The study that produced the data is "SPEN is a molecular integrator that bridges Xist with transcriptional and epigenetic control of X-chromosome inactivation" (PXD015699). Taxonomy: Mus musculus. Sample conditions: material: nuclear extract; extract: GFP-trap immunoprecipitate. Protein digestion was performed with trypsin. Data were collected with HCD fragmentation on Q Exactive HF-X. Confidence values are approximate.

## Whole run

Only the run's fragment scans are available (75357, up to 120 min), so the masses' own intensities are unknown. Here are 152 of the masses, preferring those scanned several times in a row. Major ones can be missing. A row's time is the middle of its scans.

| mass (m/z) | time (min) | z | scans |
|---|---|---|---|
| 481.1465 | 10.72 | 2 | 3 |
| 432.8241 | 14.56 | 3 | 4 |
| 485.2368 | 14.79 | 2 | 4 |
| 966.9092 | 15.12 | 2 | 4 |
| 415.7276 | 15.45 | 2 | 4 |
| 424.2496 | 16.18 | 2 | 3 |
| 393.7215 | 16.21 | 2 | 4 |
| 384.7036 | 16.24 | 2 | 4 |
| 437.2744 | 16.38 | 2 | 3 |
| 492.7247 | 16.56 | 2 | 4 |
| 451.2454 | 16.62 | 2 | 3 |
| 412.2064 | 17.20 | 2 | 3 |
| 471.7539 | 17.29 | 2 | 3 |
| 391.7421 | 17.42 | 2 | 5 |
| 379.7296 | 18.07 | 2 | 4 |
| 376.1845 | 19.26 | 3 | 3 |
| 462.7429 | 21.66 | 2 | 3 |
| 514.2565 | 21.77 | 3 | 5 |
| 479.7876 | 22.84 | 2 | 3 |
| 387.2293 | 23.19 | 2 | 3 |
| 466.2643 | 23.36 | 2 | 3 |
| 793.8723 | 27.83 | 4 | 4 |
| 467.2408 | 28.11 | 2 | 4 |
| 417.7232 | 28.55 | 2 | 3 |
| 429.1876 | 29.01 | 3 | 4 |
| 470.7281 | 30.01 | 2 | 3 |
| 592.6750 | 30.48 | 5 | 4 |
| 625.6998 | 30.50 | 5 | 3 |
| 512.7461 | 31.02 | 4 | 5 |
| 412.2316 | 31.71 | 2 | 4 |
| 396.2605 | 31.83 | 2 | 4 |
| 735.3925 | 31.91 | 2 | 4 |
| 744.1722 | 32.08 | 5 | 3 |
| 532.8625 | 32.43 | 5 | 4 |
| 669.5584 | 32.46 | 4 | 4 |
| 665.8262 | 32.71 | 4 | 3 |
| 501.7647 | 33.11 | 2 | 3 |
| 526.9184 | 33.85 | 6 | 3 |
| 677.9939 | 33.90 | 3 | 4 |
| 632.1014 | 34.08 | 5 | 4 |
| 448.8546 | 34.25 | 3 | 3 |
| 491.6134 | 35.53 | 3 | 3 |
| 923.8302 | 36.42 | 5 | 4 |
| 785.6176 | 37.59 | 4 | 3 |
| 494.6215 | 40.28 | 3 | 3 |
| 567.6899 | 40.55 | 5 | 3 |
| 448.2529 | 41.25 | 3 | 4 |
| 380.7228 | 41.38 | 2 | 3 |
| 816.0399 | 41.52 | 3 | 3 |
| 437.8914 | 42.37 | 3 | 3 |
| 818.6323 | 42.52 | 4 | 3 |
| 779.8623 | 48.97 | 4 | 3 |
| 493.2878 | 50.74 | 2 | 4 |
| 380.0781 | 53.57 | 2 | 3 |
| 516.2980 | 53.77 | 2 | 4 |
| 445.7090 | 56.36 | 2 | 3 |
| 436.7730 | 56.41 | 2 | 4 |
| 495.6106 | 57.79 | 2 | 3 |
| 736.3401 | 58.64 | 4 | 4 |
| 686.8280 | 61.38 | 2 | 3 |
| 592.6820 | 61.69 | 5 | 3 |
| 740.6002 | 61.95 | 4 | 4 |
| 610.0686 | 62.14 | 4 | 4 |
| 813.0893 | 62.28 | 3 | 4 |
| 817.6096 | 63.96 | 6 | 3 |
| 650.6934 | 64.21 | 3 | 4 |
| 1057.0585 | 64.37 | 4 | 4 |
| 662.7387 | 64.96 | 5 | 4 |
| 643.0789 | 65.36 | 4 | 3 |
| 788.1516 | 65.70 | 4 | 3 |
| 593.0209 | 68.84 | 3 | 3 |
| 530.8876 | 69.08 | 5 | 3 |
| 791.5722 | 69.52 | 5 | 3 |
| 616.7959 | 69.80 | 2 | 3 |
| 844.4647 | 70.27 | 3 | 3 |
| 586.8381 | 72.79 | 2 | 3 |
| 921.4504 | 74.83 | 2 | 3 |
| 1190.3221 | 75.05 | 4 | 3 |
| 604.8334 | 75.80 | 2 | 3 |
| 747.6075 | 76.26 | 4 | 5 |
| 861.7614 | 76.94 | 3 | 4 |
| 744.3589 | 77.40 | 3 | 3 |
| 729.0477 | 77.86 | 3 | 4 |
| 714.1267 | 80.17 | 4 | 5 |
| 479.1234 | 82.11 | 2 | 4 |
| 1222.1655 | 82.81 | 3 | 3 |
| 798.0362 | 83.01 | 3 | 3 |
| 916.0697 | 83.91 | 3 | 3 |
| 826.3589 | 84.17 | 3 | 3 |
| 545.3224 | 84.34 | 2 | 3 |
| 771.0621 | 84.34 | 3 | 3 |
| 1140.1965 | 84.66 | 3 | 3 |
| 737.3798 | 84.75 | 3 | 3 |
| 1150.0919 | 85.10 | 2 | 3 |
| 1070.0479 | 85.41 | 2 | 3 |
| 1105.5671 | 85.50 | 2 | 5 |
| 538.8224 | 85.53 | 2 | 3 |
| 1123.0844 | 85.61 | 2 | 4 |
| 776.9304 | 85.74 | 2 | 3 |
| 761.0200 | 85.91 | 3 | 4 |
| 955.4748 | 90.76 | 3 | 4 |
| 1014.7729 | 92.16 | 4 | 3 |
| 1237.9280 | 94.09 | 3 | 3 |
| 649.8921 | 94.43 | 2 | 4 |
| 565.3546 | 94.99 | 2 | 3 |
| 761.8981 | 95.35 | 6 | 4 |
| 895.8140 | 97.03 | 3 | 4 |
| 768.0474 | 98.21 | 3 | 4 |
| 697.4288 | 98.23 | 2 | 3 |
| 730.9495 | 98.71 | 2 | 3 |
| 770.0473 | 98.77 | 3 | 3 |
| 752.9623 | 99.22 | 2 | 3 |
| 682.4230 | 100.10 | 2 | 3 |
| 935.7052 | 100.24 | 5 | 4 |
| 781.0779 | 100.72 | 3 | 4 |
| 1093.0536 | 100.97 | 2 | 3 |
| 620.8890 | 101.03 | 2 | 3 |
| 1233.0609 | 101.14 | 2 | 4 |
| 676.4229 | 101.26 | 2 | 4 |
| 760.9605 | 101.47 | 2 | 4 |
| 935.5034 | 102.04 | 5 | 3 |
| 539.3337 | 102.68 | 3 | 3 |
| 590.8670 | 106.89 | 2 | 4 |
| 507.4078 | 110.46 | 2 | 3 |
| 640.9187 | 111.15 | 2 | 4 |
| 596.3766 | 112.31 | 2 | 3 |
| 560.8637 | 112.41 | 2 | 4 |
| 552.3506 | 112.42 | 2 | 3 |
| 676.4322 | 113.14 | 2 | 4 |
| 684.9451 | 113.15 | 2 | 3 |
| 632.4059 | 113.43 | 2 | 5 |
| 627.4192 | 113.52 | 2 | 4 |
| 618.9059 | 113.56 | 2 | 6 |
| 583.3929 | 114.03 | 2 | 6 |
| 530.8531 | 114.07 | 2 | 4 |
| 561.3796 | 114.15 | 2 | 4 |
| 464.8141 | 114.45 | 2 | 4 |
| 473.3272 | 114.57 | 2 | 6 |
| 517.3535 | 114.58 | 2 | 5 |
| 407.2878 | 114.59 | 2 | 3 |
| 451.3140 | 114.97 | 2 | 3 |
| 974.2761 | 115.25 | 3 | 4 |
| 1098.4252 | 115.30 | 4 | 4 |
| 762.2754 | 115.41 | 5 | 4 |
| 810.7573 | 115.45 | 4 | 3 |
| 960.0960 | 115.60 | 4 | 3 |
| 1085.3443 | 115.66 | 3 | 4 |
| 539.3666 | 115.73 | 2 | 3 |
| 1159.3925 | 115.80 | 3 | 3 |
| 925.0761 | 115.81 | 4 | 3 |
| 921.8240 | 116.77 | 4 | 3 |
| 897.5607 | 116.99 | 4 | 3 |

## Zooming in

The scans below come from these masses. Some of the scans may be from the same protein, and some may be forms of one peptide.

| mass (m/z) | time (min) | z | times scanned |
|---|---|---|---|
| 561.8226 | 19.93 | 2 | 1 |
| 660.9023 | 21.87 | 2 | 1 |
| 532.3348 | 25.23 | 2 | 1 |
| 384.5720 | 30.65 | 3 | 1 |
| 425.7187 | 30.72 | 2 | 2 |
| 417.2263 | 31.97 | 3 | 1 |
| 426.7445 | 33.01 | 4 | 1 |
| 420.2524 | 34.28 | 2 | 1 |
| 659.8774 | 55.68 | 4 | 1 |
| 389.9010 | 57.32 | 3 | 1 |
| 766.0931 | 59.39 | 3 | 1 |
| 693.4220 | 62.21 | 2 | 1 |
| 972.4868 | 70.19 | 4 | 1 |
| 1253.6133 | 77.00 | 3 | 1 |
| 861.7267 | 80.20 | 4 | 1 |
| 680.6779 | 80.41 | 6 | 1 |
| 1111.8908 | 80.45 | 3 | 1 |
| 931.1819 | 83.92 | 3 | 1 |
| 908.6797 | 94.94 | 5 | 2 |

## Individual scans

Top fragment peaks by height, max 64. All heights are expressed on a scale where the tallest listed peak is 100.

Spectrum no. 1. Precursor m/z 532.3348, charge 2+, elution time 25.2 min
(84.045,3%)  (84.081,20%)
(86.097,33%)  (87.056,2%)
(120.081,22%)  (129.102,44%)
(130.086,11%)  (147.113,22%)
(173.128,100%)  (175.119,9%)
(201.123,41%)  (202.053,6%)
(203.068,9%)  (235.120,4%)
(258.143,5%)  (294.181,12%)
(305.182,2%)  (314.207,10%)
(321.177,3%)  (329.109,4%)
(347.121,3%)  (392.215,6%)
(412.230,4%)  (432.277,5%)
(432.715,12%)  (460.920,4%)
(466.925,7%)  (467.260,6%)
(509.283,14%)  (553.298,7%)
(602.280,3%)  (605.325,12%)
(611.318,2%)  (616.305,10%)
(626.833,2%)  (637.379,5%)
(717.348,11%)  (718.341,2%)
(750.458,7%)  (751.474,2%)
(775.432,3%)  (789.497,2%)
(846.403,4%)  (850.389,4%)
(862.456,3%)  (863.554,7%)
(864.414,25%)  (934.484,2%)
Labelled peaks:
147.113 → y1
412.230 → y3
509.283 → y4
637.379 → y5
750.458 → y6
432.277 → y7++
201.123 → b2
314.207 → b3
789.497 → b7
129.102 → y1-H2O
130.086 → y1-NH3
258.143 → y2-NH3
173.128 → a2
235.120 → internal-PH
84.045 → imm. Q-NH3
84.081 → imm. K-NH3
86.097 → imm. L/I
Match: SLLLKPHQK (almost certain)
Protein: Serine/threonine-protein kinase PLK1 (Plk1, Q07832)
Likely interfering peptide: SIFTSHSSAK (2+), giving y3 305.182, y4 392.215, y6 616.305, y7 717.348, y8 864.414

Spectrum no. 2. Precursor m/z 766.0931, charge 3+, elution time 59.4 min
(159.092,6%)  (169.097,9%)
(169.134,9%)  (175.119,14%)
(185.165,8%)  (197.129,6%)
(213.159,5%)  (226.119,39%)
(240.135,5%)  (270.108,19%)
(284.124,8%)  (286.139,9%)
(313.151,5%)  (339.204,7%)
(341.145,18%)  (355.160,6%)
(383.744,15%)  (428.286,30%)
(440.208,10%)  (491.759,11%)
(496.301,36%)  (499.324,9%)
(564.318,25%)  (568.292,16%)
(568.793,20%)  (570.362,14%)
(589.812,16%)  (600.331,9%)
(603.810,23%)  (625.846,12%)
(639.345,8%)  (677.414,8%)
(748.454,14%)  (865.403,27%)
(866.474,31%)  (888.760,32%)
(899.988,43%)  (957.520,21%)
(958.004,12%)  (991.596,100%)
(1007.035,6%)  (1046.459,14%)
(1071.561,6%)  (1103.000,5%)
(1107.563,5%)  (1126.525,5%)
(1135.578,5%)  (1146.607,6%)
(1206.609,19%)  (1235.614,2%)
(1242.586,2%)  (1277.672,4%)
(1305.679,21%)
Labelled peaks:
428.286 → y4
499.324 → y5
570.362 → y6
383.744 → y8++
991.596 → y11
496.301 → y11++
169.097 → b2
240.135 → b3
355.160 → b4
866.474 → b10
1135.578 → b13
568.292 → b13++
1206.609 → b14
603.810 → b14++
1305.679 → b15
169.134 → internal-VP-CO
197.129 → internal-VP
226.119 → internal-PGA
270.108 → internal-PGD
284.124 → internal-PAD
286.139 → internal-DLG
339.204 → internal-APVA
341.145 → internal-PGDA
568.793 → b13++ 13C
Match: APADLGKGGVPGDAVPGAPVAAPLAK (highly likely)
Protein: Serine/threonine-protein kinase PLK1 (Plk1, Q07832)

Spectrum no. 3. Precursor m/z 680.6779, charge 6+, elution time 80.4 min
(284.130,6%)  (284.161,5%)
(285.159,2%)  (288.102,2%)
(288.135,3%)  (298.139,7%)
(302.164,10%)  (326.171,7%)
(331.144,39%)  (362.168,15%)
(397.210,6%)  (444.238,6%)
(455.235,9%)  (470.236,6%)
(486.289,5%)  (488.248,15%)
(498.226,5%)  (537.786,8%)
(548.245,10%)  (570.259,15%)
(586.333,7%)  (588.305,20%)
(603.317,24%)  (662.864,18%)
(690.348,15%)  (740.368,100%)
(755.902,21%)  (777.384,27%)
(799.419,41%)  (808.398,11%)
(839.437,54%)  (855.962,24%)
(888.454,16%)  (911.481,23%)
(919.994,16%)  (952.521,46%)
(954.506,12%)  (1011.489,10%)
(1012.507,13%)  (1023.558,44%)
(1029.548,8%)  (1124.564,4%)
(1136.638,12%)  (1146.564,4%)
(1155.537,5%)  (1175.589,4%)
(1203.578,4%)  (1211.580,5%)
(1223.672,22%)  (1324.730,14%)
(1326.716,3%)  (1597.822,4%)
Labelled peaks:
488.248 → y4
888.454 → y8
537.786 → y10++
1175.589 → y11
588.305 → y11++
1211.580 → b21++
470.236 → y4-H2O
498.226 → b4-H2O
298.139 → b5-H2O++
397.210 → b7-H2O++
Match: EKEEPVVRETNEAIECHLSDLLQQLTSVNASKPSER (about even)
Protein: Serine/threonine-protein kinase PLK1 (Plk1, Q07832), if the peptide is right
Likely interfering peptide: AMQLSWTSLALVGIDNHGK (3+), giving b3 331.144, y4 455.235, y7 740.368, y8 839.437, y9 952.521, y10 1023.558, y11 1136.638, y12 1223.672, y13 1324.730

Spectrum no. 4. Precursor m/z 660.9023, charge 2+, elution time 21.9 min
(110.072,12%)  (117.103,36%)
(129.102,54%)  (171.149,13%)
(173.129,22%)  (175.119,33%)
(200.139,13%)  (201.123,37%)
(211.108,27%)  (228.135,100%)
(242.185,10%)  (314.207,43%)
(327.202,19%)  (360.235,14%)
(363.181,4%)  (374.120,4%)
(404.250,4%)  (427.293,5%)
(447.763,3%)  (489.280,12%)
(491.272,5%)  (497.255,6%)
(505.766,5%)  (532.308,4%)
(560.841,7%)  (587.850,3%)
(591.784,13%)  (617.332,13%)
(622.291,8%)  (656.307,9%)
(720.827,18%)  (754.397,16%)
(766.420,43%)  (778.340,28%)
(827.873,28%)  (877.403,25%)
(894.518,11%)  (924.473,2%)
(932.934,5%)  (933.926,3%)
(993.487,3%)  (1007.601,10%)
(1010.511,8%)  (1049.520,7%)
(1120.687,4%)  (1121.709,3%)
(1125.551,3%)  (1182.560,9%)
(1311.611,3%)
Compared with scan 1, this peptide measures about 257.13 Da heavier. The peaks in common include scan 1's b2 and b3. Moved by the same mass, divided by the ion's charge: that scan's y1 to 404.250 (y3 here), y4 to 766.420 (y6 here), y5 to 894.518 (y7 here), y6 to 1007.601 (y8 here), y7++ to 560.841 (y9++ here).
Labelled peaks:
404.250 → y3
532.308 → y4
766.420 → y6
894.518 → y7
447.763 → y7++
1007.601 → y8
1120.687 → y9
560.841 → y9++
201.123 → b2
314.207 → b3
427.293 → b4
587.850 → b10++
129.102 → y1-H2O
173.129 → a2
363.181 → internal-PHQ
491.272 → internal-KPHQ
110.072 → imm. H
Match: SLLLKPHQKEK (almost certain)
Protein: Serine/threonine-protein kinase PLK1 (Plk1, Q07832)
Likely interfering peptide: VQVVDEEGDQQHQEGKR (3+), giving y1 175.119, b2 228.135, b3 327.202, y3 360.235, y4 489.280, y5 617.332, y6 754.397, y8 1010.511, y10 1182.560, y11 1311.611

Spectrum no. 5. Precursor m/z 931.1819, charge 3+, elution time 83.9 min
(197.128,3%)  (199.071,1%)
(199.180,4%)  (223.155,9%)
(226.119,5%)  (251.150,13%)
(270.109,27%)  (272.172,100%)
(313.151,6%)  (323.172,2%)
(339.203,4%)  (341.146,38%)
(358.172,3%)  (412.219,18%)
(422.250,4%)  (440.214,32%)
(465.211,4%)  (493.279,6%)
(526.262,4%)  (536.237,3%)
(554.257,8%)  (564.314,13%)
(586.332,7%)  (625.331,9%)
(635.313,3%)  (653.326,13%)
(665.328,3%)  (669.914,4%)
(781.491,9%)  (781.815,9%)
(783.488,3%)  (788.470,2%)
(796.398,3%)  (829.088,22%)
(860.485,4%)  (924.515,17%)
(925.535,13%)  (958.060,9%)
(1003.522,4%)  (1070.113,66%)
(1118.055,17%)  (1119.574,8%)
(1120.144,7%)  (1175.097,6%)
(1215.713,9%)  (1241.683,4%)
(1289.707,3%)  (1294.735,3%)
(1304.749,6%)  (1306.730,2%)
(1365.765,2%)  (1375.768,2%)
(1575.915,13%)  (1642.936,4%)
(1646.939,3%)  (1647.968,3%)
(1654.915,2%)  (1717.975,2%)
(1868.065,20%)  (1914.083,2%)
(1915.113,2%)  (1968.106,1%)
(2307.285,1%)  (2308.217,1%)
Labelled peaks:
272.172 → y2
924.515 → y8
1294.735 → y11
1365.765 → y12
1575.915 → y14
788.470 → y14++
1646.939 → y15
1717.975 → y16
1914.083 → y18
1070.113 → y21++
1289.707 → y26++
554.257 → b7
653.326 → b8
1868.065 → b21
1968.106 → y19-NH3
465.211 → b6-H2O
536.237 → b7-H2O
635.313 → b8-H2O
526.262 → a7
625.331 → a8
197.128 → internal-VP
226.119 → internal-PGA
270.109 → internal-PGD
323.172 → internal-PGAP
339.203 → internal-APVA
341.146 → internal-PGDA
440.214 → internal-PGDAV
493.279 → internal-PGAPVA
Match: GGVPGDAVPGAPVAAPLAKEIPEVLVDPR (highly likely)
Protein: Serine/threonine-protein kinase PLK1 (Plk1, Q07832)

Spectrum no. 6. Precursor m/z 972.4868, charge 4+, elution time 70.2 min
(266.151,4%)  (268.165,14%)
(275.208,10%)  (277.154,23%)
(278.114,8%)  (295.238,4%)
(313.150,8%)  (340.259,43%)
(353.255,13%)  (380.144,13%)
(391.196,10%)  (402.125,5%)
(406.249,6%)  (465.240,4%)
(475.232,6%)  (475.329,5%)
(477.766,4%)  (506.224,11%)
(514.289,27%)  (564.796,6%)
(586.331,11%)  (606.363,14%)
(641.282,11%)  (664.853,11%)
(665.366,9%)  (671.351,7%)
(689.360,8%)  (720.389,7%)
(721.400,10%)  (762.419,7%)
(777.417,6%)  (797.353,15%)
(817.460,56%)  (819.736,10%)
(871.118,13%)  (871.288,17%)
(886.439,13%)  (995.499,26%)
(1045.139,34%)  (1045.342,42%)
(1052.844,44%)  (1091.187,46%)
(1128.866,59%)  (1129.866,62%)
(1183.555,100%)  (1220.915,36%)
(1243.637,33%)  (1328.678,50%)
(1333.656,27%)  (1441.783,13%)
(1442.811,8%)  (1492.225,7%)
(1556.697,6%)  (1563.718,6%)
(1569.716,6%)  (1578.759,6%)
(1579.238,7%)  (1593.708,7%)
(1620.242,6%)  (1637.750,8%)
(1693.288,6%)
Labelled peaks:
275.208 → y2
406.249 → y3
606.363 → y5
817.460 → y7
477.766 → y8++
564.796 → y10++
664.853 → y12++
1441.783 → y13
721.400 → y13++
1128.866 → y30+++
1220.915 → y32+++
340.259 → b3
886.439 → b8-H2O
380.144 → internal-ESY
391.196 → internal-LYN
402.125 → internal-NDGD
506.224 → internal-LYND
671.351 → internal-PNSLMK
Match: LILYNDGDSLQYIERDGTESYLTVSSHPNSLMKK (highly likely)
Protein: Serine/threonine-protein kinase PLK1 (Plk1, Q07832)

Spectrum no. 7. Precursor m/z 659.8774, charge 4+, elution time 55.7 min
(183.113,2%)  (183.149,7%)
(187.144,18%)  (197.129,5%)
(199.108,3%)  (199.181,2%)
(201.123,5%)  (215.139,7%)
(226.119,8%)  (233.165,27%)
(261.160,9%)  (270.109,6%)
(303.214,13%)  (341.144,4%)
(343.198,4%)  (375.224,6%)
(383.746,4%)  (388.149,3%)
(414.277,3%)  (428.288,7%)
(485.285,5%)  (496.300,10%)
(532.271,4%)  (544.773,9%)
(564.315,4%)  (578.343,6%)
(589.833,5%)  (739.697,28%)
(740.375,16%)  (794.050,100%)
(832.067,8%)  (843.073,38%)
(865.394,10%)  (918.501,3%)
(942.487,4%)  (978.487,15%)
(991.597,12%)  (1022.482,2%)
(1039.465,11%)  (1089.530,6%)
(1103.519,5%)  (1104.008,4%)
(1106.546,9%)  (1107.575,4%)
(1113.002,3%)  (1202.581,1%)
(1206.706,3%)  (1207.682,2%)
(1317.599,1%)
Against scan 2, the neutral mass is about 340.22 Da heavier. Shared peaks include that scan's y4, y8++, y11 and y11++. Moved by the same mass: scan 2's b10 to 1206.706 (b13 here).
Labelled peaks:
428.288 → y4
383.746 → y8++
991.597 → y11
496.300 → y11++
1206.706 → b13
201.123 → y2-NH3
Match: LARAPADLGKGGVPGDAVPGAPVAAPLAK (about even)
Protein: Serine/threonine-protein kinase PLK1 (Plk1, Q07832), if the peptide is right

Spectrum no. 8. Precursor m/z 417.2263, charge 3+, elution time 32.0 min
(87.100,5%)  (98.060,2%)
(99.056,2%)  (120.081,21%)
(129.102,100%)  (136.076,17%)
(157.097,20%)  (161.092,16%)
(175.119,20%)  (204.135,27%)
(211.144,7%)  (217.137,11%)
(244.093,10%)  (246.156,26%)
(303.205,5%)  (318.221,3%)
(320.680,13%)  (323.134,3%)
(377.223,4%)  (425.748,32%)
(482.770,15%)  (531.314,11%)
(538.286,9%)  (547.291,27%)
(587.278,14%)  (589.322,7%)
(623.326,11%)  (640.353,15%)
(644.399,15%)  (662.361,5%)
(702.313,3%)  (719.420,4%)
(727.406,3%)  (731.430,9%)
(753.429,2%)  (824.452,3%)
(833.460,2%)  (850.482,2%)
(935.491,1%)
Labelled peaks:
175.119 → y1
640.353 → y5
320.680 → y5++
377.223 → y6++
850.482 → y7
425.748 → y7++
482.770 → y8++
547.291 → y9++
157.097 → b2
538.286 → b10++
623.326 → y5-NH3
833.460 → y7-NH3
129.102 → a2
211.144 → internal-PL
244.093 → internal-EN
Match: GVENPLPDRPR (almost certain)
Protein: Serine/threonine-protein kinase PLK1 (Plk1, Q07832)

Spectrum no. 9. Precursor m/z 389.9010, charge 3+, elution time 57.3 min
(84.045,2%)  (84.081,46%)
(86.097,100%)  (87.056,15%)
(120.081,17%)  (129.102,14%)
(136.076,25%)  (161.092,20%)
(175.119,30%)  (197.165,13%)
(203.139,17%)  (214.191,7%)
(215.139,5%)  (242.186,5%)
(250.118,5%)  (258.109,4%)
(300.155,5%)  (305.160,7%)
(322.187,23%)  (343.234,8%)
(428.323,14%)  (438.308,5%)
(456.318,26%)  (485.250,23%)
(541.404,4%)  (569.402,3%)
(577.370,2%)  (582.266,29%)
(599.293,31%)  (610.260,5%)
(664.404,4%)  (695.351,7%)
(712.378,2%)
Labelled peaks:
175.119 → y1
322.187 → y2
485.250 → y3
599.293 → y4
712.378 → y5
242.186 → b2
343.234 → b3
456.318 → b4
569.402 → b5
305.160 → y2-NH3
582.266 → y4-NH3
695.351 → y5-NH3
438.308 → b4-H2O
214.191 → a2
428.323 → a4
541.404 → a5
215.139 → internal-IT
84.081 → imm. K-NH3
86.097 → imm. L/I
87.056 → imm. N
120.081 → imm. F
136.076 → imm. Y
Match: KITLLNYFR (almost certain)
Protein: Serine/threonine-protein kinase PLK1 (Plk1, Q07832)

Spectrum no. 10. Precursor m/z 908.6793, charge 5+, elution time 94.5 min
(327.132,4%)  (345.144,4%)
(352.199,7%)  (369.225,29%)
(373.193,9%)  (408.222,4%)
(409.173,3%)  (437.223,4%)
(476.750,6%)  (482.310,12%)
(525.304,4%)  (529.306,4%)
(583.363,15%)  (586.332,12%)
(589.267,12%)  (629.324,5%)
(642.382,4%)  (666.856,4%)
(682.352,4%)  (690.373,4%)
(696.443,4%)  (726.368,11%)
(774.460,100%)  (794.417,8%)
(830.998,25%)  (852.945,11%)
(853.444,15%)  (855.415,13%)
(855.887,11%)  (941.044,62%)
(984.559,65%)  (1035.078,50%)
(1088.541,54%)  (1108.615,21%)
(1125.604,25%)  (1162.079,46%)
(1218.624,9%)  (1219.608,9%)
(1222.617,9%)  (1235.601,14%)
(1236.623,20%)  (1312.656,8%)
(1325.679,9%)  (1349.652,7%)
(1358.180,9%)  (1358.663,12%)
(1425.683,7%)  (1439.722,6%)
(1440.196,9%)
Labelled peaks:
369.225 → y3
482.310 → y4
583.363 → y5
696.443 → y6
774.460 → y14++
830.998 → y15++
941.044 → y17++
984.559 → y18++
1035.078 → y19++
1108.615 → y20++
373.193 → b3
589.267 → b5
1325.679 → b12
852.945 → b15++
1088.541 → b19++
1162.079 → b20++
1235.601 → b21++
1358.180 → b24++
352.199 → y3-NH3
1349.652 → b24-NH3++
327.132 → internal-QTD-H2O
345.144 → internal-QTD
409.173 → internal-TSGY
853.444 → b15++ 13C
Match: MLQTDPTARPTIHELLNDEFFTSGYIPARLPITCLTIPPR via the M+1 peak (highly likely)
Protein: Serine/threonine-protein kinase PLK1 (Plk1, Q07832)

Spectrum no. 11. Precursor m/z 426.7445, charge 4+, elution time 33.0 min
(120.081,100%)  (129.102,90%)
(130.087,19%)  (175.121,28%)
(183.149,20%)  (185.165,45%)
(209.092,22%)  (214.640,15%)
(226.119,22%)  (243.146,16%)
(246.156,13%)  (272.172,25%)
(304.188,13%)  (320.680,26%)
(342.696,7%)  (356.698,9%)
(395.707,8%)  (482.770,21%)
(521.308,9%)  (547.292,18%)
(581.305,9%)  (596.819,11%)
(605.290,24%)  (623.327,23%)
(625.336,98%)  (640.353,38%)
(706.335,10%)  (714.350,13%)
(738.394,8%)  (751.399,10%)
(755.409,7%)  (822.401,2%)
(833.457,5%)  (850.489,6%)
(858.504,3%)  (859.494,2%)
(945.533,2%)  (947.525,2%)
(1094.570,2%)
Compared with scan 8, this peptide measures about 454.29 Da heavier. The peaks in common include that scan's y1, y5, y5++, y7, y8++ and y9++.
Labelled peaks:
175.121 → y1
272.172 → y2
214.640 → y3++
640.353 → y5
320.680 → y5++
850.489 → y7
482.770 → y8++
547.292 → y9++
596.819 → y10++
625.336 → y11++
623.327 → y5-NH3
833.457 → y7-NH3
185.165 → a2
243.146 → internal-NK
Match: VLNKGVENPLPDRPR (almost certain)
Protein: Serine/threonine-protein kinase PLK1 (Plk1, Q07832)

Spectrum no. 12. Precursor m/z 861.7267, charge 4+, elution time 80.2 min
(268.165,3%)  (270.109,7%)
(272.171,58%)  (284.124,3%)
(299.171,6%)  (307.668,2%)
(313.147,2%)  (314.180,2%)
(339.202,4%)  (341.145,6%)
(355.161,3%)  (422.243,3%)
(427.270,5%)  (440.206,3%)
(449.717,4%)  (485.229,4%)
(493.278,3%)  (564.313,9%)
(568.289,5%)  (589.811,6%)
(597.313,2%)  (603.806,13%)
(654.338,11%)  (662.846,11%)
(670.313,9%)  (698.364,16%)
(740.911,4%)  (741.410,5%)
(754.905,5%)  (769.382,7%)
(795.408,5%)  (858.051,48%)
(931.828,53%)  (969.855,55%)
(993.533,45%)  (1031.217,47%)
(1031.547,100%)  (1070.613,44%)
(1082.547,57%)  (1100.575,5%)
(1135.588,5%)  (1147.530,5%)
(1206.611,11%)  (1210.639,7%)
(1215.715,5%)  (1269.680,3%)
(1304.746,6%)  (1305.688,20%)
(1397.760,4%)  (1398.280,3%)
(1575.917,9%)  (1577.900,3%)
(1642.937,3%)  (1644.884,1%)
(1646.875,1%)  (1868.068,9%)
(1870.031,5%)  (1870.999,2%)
Against scan 5, this peptide measures about 652.35 Da heavier. The peaks in common include scan 5's y2 and y14. Moved by the same mass: that scan's b7 to 1206.611 (b14 here), b8 to 1305.688 (b15 here).
Labelled peaks:
272.171 → y2
1575.917 → y14
355.161 → b4
1135.588 → b13
568.289 → b13++
1206.611 → b14
603.806 → b14++
1305.688 → b15
1031.547 → b24-NH3++
268.165 → internal-AVP
270.109 → internal-PGD
284.124 → internal-PAD
339.202 → internal-APVA
341.145 → internal-PGDA
422.243 → internal-PGAPV
493.278 → internal-PGAPVA
Match: APADLGKGGVPGDAVPGAPVAAPLAKEIPEVLVDPR (about even)
Protein: Serine/threonine-protein kinase PLK1 (Plk1, Q07832), if the peptide is right

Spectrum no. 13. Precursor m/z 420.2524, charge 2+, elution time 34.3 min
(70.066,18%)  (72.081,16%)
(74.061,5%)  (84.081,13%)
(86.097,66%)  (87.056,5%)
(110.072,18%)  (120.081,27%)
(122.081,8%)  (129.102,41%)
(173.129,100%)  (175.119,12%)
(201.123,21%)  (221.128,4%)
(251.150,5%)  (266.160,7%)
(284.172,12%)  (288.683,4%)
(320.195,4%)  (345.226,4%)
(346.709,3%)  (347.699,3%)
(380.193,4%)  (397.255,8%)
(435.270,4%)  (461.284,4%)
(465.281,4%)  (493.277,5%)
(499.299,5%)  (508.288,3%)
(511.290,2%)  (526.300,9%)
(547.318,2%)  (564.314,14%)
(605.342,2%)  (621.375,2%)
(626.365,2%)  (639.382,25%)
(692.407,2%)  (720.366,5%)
Labelled peaks:
284.172 → y2
397.255 → y3
526.300 → y4
639.382 → y5
320.195 → y5++
201.123 → b2
129.102 → y1-H2O
266.160 → y2-H2O
508.288 → y4-H2O
621.375 → y5-H2O
173.129 → a2
251.150 → internal-LH
380.193 → internal-ELH
493.277 → internal-LELH
84.081 → imm. K-NH3
86.097 → imm. L/I
110.072 → imm. H
Match: SLLELHK (highly likely)
Protein: Serine/threonine-protein kinase PLK1 (Plk1, Q07832) (or a close relative)

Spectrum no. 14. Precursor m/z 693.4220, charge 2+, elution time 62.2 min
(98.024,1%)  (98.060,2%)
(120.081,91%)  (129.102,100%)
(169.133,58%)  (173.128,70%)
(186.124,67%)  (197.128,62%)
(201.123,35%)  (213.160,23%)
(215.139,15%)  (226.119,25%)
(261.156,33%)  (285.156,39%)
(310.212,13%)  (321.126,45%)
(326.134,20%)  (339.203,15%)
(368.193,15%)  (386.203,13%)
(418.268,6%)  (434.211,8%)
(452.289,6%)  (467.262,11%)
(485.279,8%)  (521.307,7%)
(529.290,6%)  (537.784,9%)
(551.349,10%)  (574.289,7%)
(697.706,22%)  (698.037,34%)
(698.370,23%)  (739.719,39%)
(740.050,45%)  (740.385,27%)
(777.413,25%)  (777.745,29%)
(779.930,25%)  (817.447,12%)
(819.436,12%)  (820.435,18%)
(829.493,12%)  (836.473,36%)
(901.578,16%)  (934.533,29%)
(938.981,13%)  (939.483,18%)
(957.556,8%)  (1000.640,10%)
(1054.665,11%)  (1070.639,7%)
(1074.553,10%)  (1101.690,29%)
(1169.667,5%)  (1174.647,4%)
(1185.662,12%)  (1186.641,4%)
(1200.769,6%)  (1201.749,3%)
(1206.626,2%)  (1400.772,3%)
Labelled peaks:
418.268 → y4
901.578 → y8
1000.640 → y9
1101.690 → y10
551.349 → y10++
1200.769 → y11
285.156 → b3
386.203 → b4
485.279 → b5
129.102 → y1-H2O
368.193 → b4-H2O
467.262 → b5-H2O
Match: NAVTVLKELSAIK (highly likely)
Protein: SKA complex subunit 2 (Ska2, Q9CR46)
Likely interfering peptide: NVPVITGSKDLQNVNITLR (3+), giving y7 829.493, y8 957.556, y9 1070.639, y10 1185.662

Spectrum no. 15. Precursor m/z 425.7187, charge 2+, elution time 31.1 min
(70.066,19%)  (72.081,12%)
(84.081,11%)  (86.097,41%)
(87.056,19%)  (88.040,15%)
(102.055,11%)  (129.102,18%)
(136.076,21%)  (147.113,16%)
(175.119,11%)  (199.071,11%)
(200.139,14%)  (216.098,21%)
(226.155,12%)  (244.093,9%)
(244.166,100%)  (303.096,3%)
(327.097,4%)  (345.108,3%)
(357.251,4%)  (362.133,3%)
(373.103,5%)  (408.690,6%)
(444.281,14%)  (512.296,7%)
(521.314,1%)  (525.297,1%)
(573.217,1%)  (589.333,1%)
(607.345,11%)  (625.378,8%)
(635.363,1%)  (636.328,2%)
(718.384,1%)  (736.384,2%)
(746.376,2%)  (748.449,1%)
Labelled peaks:
147.113 → y1
244.166 → y2
357.251 → y3
444.281 → y4
607.345 → y5
736.384 → y6
244.093 → b2
129.102 → y1-H2O
226.155 → y2-H2O
589.333 → y5-H2O
718.384 → y6-H2O
87.056 → a1
216.098 → a2
70.066 → imm. P
84.081 → imm. K-NH3
86.097 → imm. L/I
102.055 → imm. E
136.076 → imm. Y
Match: NEYSIPK (almost certain)
Protein: Serine/threonine-protein kinase PLK1 (Plk1, Q07832)

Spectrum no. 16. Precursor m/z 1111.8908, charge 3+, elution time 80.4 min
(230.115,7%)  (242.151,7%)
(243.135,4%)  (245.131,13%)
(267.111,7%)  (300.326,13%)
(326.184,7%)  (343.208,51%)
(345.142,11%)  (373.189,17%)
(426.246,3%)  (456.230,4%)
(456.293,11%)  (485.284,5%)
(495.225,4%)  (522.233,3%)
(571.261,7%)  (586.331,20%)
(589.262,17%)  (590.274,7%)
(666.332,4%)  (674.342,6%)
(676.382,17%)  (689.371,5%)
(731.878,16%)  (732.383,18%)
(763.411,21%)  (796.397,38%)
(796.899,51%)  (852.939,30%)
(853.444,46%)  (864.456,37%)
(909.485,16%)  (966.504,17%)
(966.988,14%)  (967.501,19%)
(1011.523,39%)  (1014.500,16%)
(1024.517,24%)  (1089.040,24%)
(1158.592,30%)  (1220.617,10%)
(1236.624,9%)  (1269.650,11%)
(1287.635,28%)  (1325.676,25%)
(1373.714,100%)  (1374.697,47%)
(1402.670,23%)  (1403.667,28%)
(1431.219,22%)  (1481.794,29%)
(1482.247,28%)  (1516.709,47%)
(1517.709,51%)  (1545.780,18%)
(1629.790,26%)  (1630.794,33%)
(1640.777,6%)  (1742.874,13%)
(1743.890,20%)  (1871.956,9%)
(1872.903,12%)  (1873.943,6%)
Labelled peaks:
343.208 → y3
456.293 → y4
676.382 → y6
763.411 → y7
864.456 → y8
1011.523 → y9
1158.592 → y10
1287.635 → y11
1402.670 → y12
1516.709 → y13
1629.790 → y14
1742.874 → y15
245.131 → b2
373.189 → b3
589.262 → b5
1014.500 → b9
1325.676 → b12
731.878 → b13++
796.397 → b14++
852.939 → b15++
909.485 → b16++
966.504 → b17++
326.184 → y3-NH3
456.230 → b4-H2O
230.115 → internal-QT
242.151 → internal-LQ
243.135 → internal-EL
267.111 → internal-HE
345.142 → internal-QTD
426.246 → internal-PTAR
732.383 → b13++ 13C
796.899 → b14++ 13C
853.444 → b15++ 13C
1403.667 → y12 13C
1517.709 → y13 13C
1630.794 → y14 13C
1743.890 → y15 13C
Match: MLQTDPTARPTIHELLNDEFFTSGYIPAR (almost certain)
Protein: Serine/threonine-protein kinase PLK1 (Plk1, Q07832)

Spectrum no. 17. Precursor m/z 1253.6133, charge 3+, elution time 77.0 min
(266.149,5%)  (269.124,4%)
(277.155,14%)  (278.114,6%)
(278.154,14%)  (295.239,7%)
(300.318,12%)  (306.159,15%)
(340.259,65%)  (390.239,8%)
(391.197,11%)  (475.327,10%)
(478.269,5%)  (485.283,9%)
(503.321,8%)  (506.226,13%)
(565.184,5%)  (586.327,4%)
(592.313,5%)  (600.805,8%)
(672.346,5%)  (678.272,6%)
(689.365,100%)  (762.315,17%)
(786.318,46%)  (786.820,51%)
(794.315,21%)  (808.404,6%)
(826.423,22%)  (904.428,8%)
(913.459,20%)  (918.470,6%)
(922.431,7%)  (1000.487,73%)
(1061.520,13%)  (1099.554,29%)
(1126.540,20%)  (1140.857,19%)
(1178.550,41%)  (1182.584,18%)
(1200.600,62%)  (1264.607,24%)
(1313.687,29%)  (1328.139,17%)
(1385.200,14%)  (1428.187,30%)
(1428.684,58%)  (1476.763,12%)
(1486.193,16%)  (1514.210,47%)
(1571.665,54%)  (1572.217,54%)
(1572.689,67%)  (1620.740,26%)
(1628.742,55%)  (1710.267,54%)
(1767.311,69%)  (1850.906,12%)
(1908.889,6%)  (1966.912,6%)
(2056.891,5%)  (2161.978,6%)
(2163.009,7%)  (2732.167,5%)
Compared with scan 6, this peptide measures about 128.10 Da lighter. Recurring here: that scan's b3. Shifted by that mass, divided by the ion's charge: that scan's y3 to 278.154 (y2 here), y5 to 478.269 (y4 here), y7 to 689.365 (y6 here), y12++ to 600.805 (y11++ here), y13 to 1313.687 (y12 here).
Labelled peaks:
278.154 → y2
478.269 → y4
592.313 → y5
689.365 → y6
826.423 → y7
913.459 → y8
1000.487 → y9
1099.554 → y10
1200.600 → y11
600.805 → y11++
1313.687 → y12
1476.763 → y13
1850.906 → y17
1061.520 → y19++
1182.584 → y21++
1328.139 → y23++
1428.187 → y25++
1514.210 → y27++
1628.742 → y29++
1710.267 → y30++
340.259 → b3
503.321 → b4
904.428 → b8
672.346 → y6-NH3
808.404 → y7-H2O
475.327 → a4
277.155 → internal-LY
278.114 → internal-YN
390.239 → internal-ILY
391.197 → internal-LYN
506.226 → internal-LYND
1428.684 → y25++ 13C
Match: LILYNDGDSLQYIERDGTESYLTVSSHPNSLMK (almost certain)
Protein: Serine/threonine-protein kinase PLK1 (Plk1, Q07832)

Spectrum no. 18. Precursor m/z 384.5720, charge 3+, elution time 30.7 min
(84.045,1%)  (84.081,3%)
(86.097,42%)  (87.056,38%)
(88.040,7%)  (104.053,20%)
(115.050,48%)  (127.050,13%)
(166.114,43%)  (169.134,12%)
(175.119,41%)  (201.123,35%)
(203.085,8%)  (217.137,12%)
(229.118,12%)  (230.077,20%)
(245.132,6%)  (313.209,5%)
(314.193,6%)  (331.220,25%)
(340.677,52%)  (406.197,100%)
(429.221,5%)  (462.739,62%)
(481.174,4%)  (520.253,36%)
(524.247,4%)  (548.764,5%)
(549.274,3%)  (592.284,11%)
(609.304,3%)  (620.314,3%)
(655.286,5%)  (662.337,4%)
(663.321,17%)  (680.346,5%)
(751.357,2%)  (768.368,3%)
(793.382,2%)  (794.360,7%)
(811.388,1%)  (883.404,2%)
Labelled peaks: nothing assigned
Match: not identified

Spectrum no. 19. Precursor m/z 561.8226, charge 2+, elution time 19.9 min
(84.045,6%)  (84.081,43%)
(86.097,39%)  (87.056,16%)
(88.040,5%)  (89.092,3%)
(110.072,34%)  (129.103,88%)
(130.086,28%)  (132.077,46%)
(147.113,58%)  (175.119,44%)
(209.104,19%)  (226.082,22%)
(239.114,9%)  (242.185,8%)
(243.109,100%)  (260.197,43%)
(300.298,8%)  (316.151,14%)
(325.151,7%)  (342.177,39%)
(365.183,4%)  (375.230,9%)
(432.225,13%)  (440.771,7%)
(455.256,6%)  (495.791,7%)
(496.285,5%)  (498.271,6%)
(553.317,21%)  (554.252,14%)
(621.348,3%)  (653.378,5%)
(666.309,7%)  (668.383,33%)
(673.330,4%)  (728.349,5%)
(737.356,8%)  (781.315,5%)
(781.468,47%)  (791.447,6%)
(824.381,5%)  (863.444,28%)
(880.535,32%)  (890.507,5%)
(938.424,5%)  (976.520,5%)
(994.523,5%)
Labelled peaks:
147.113 → y1
260.197 → y2
668.383 → y5
781.468 → y6
880.535 → y7
440.771 → y7++
243.109 → b2
342.177 → b3
455.256 → b4
863.444 → b7
432.225 → b7++
976.520 → b8
129.103 → y1-H2O
130.086 → y1-NH3
242.185 → y2-H2O
495.791 → y8-H2O++
496.285 → y8-NH3++
226.082 → b2-NH3
325.151 → b3-NH3
87.056 → a1
84.045 → imm. Q-NH3
84.081 → imm. K-NH3
86.097 → imm. L/I
88.040 → imm. D
110.072 → imm. H
Match: NQVIHRDLK (almost certain)
Protein: Serine/threonine-protein kinase PLK1 (Plk1, Q07832) (or a close relative)

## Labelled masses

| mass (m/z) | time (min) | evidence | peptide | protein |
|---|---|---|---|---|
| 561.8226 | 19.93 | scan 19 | NQVIHRDLK | Plk1 (or a close relative) |
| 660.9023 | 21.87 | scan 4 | SLLLKPHQKEK | Plk1 |
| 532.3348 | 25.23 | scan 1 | SLLLKPHQK | Plk1 |
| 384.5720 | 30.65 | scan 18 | unlabelled | - |
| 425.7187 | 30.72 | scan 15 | NEYSIPK | Plk1 |
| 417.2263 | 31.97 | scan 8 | GVENPLPDRPR | Plk1 |
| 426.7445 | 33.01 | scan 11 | VLNKGVENPLPDRPR | Plk1 |
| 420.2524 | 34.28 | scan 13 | SLLELHK | Plk1 (or a close relative) |
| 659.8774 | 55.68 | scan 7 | LARAPADLGKGGVPGDAVPGAPVAAPLAK (uncertain) | Plk1, if the peptide is right |
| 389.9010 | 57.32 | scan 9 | KITLLNYFR | Plk1 |
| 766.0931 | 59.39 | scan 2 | APADLGKGGVPGDAVPGAPVAAPLAK | Plk1 |
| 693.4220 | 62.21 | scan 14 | NAVTVLKELSAIK | Ska2 |
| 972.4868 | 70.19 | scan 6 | LILYNDGDSLQYIERDGTESYLTVSSHPNSLMKK | Plk1 |
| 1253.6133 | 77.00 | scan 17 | LILYNDGDSLQYIERDGTESYLTVSSHPNSLMK | Plk1 |
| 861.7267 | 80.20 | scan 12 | APADLGKGGVPGDAVPGAPVAAPLAKEIPEVLVDPR (uncertain) | Plk1, if the peptide is right |
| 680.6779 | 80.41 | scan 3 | EKEEPVVRETNEAIECHLSDLLQQLTSVNASKPSER (uncertain) | Plk1, if the peptide is right |
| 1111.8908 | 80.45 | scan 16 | MLQTDPTARPTIHELLNDEFFTSGYIPAR | Plk1 |
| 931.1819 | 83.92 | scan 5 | GGVPGDAVPGAPVAAPLAKEIPEVLVDPR | Plk1 |
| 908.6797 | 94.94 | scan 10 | MLQTDPTARPTIHELLNDEFFTSGYIPARLPITCLTIPPR via the M+1 peak | Plk1 |

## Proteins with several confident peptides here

- Scans 1, 2, 4, 5, 6, 8, 9, 10, 11, 13, 15, 16, 17 and 19: 14 peptides of Serine/threonine-protein kinase PLK1 (Plk1, Q07832). These scans cover residues 13-48, 87-97, 137-143, 170-178, 266-272, 285-324, 342-356 and 442-483 of its 603 residues. 2 of the peptides could also come from a close relative. Scans 3, 7 and 12 may belong here too.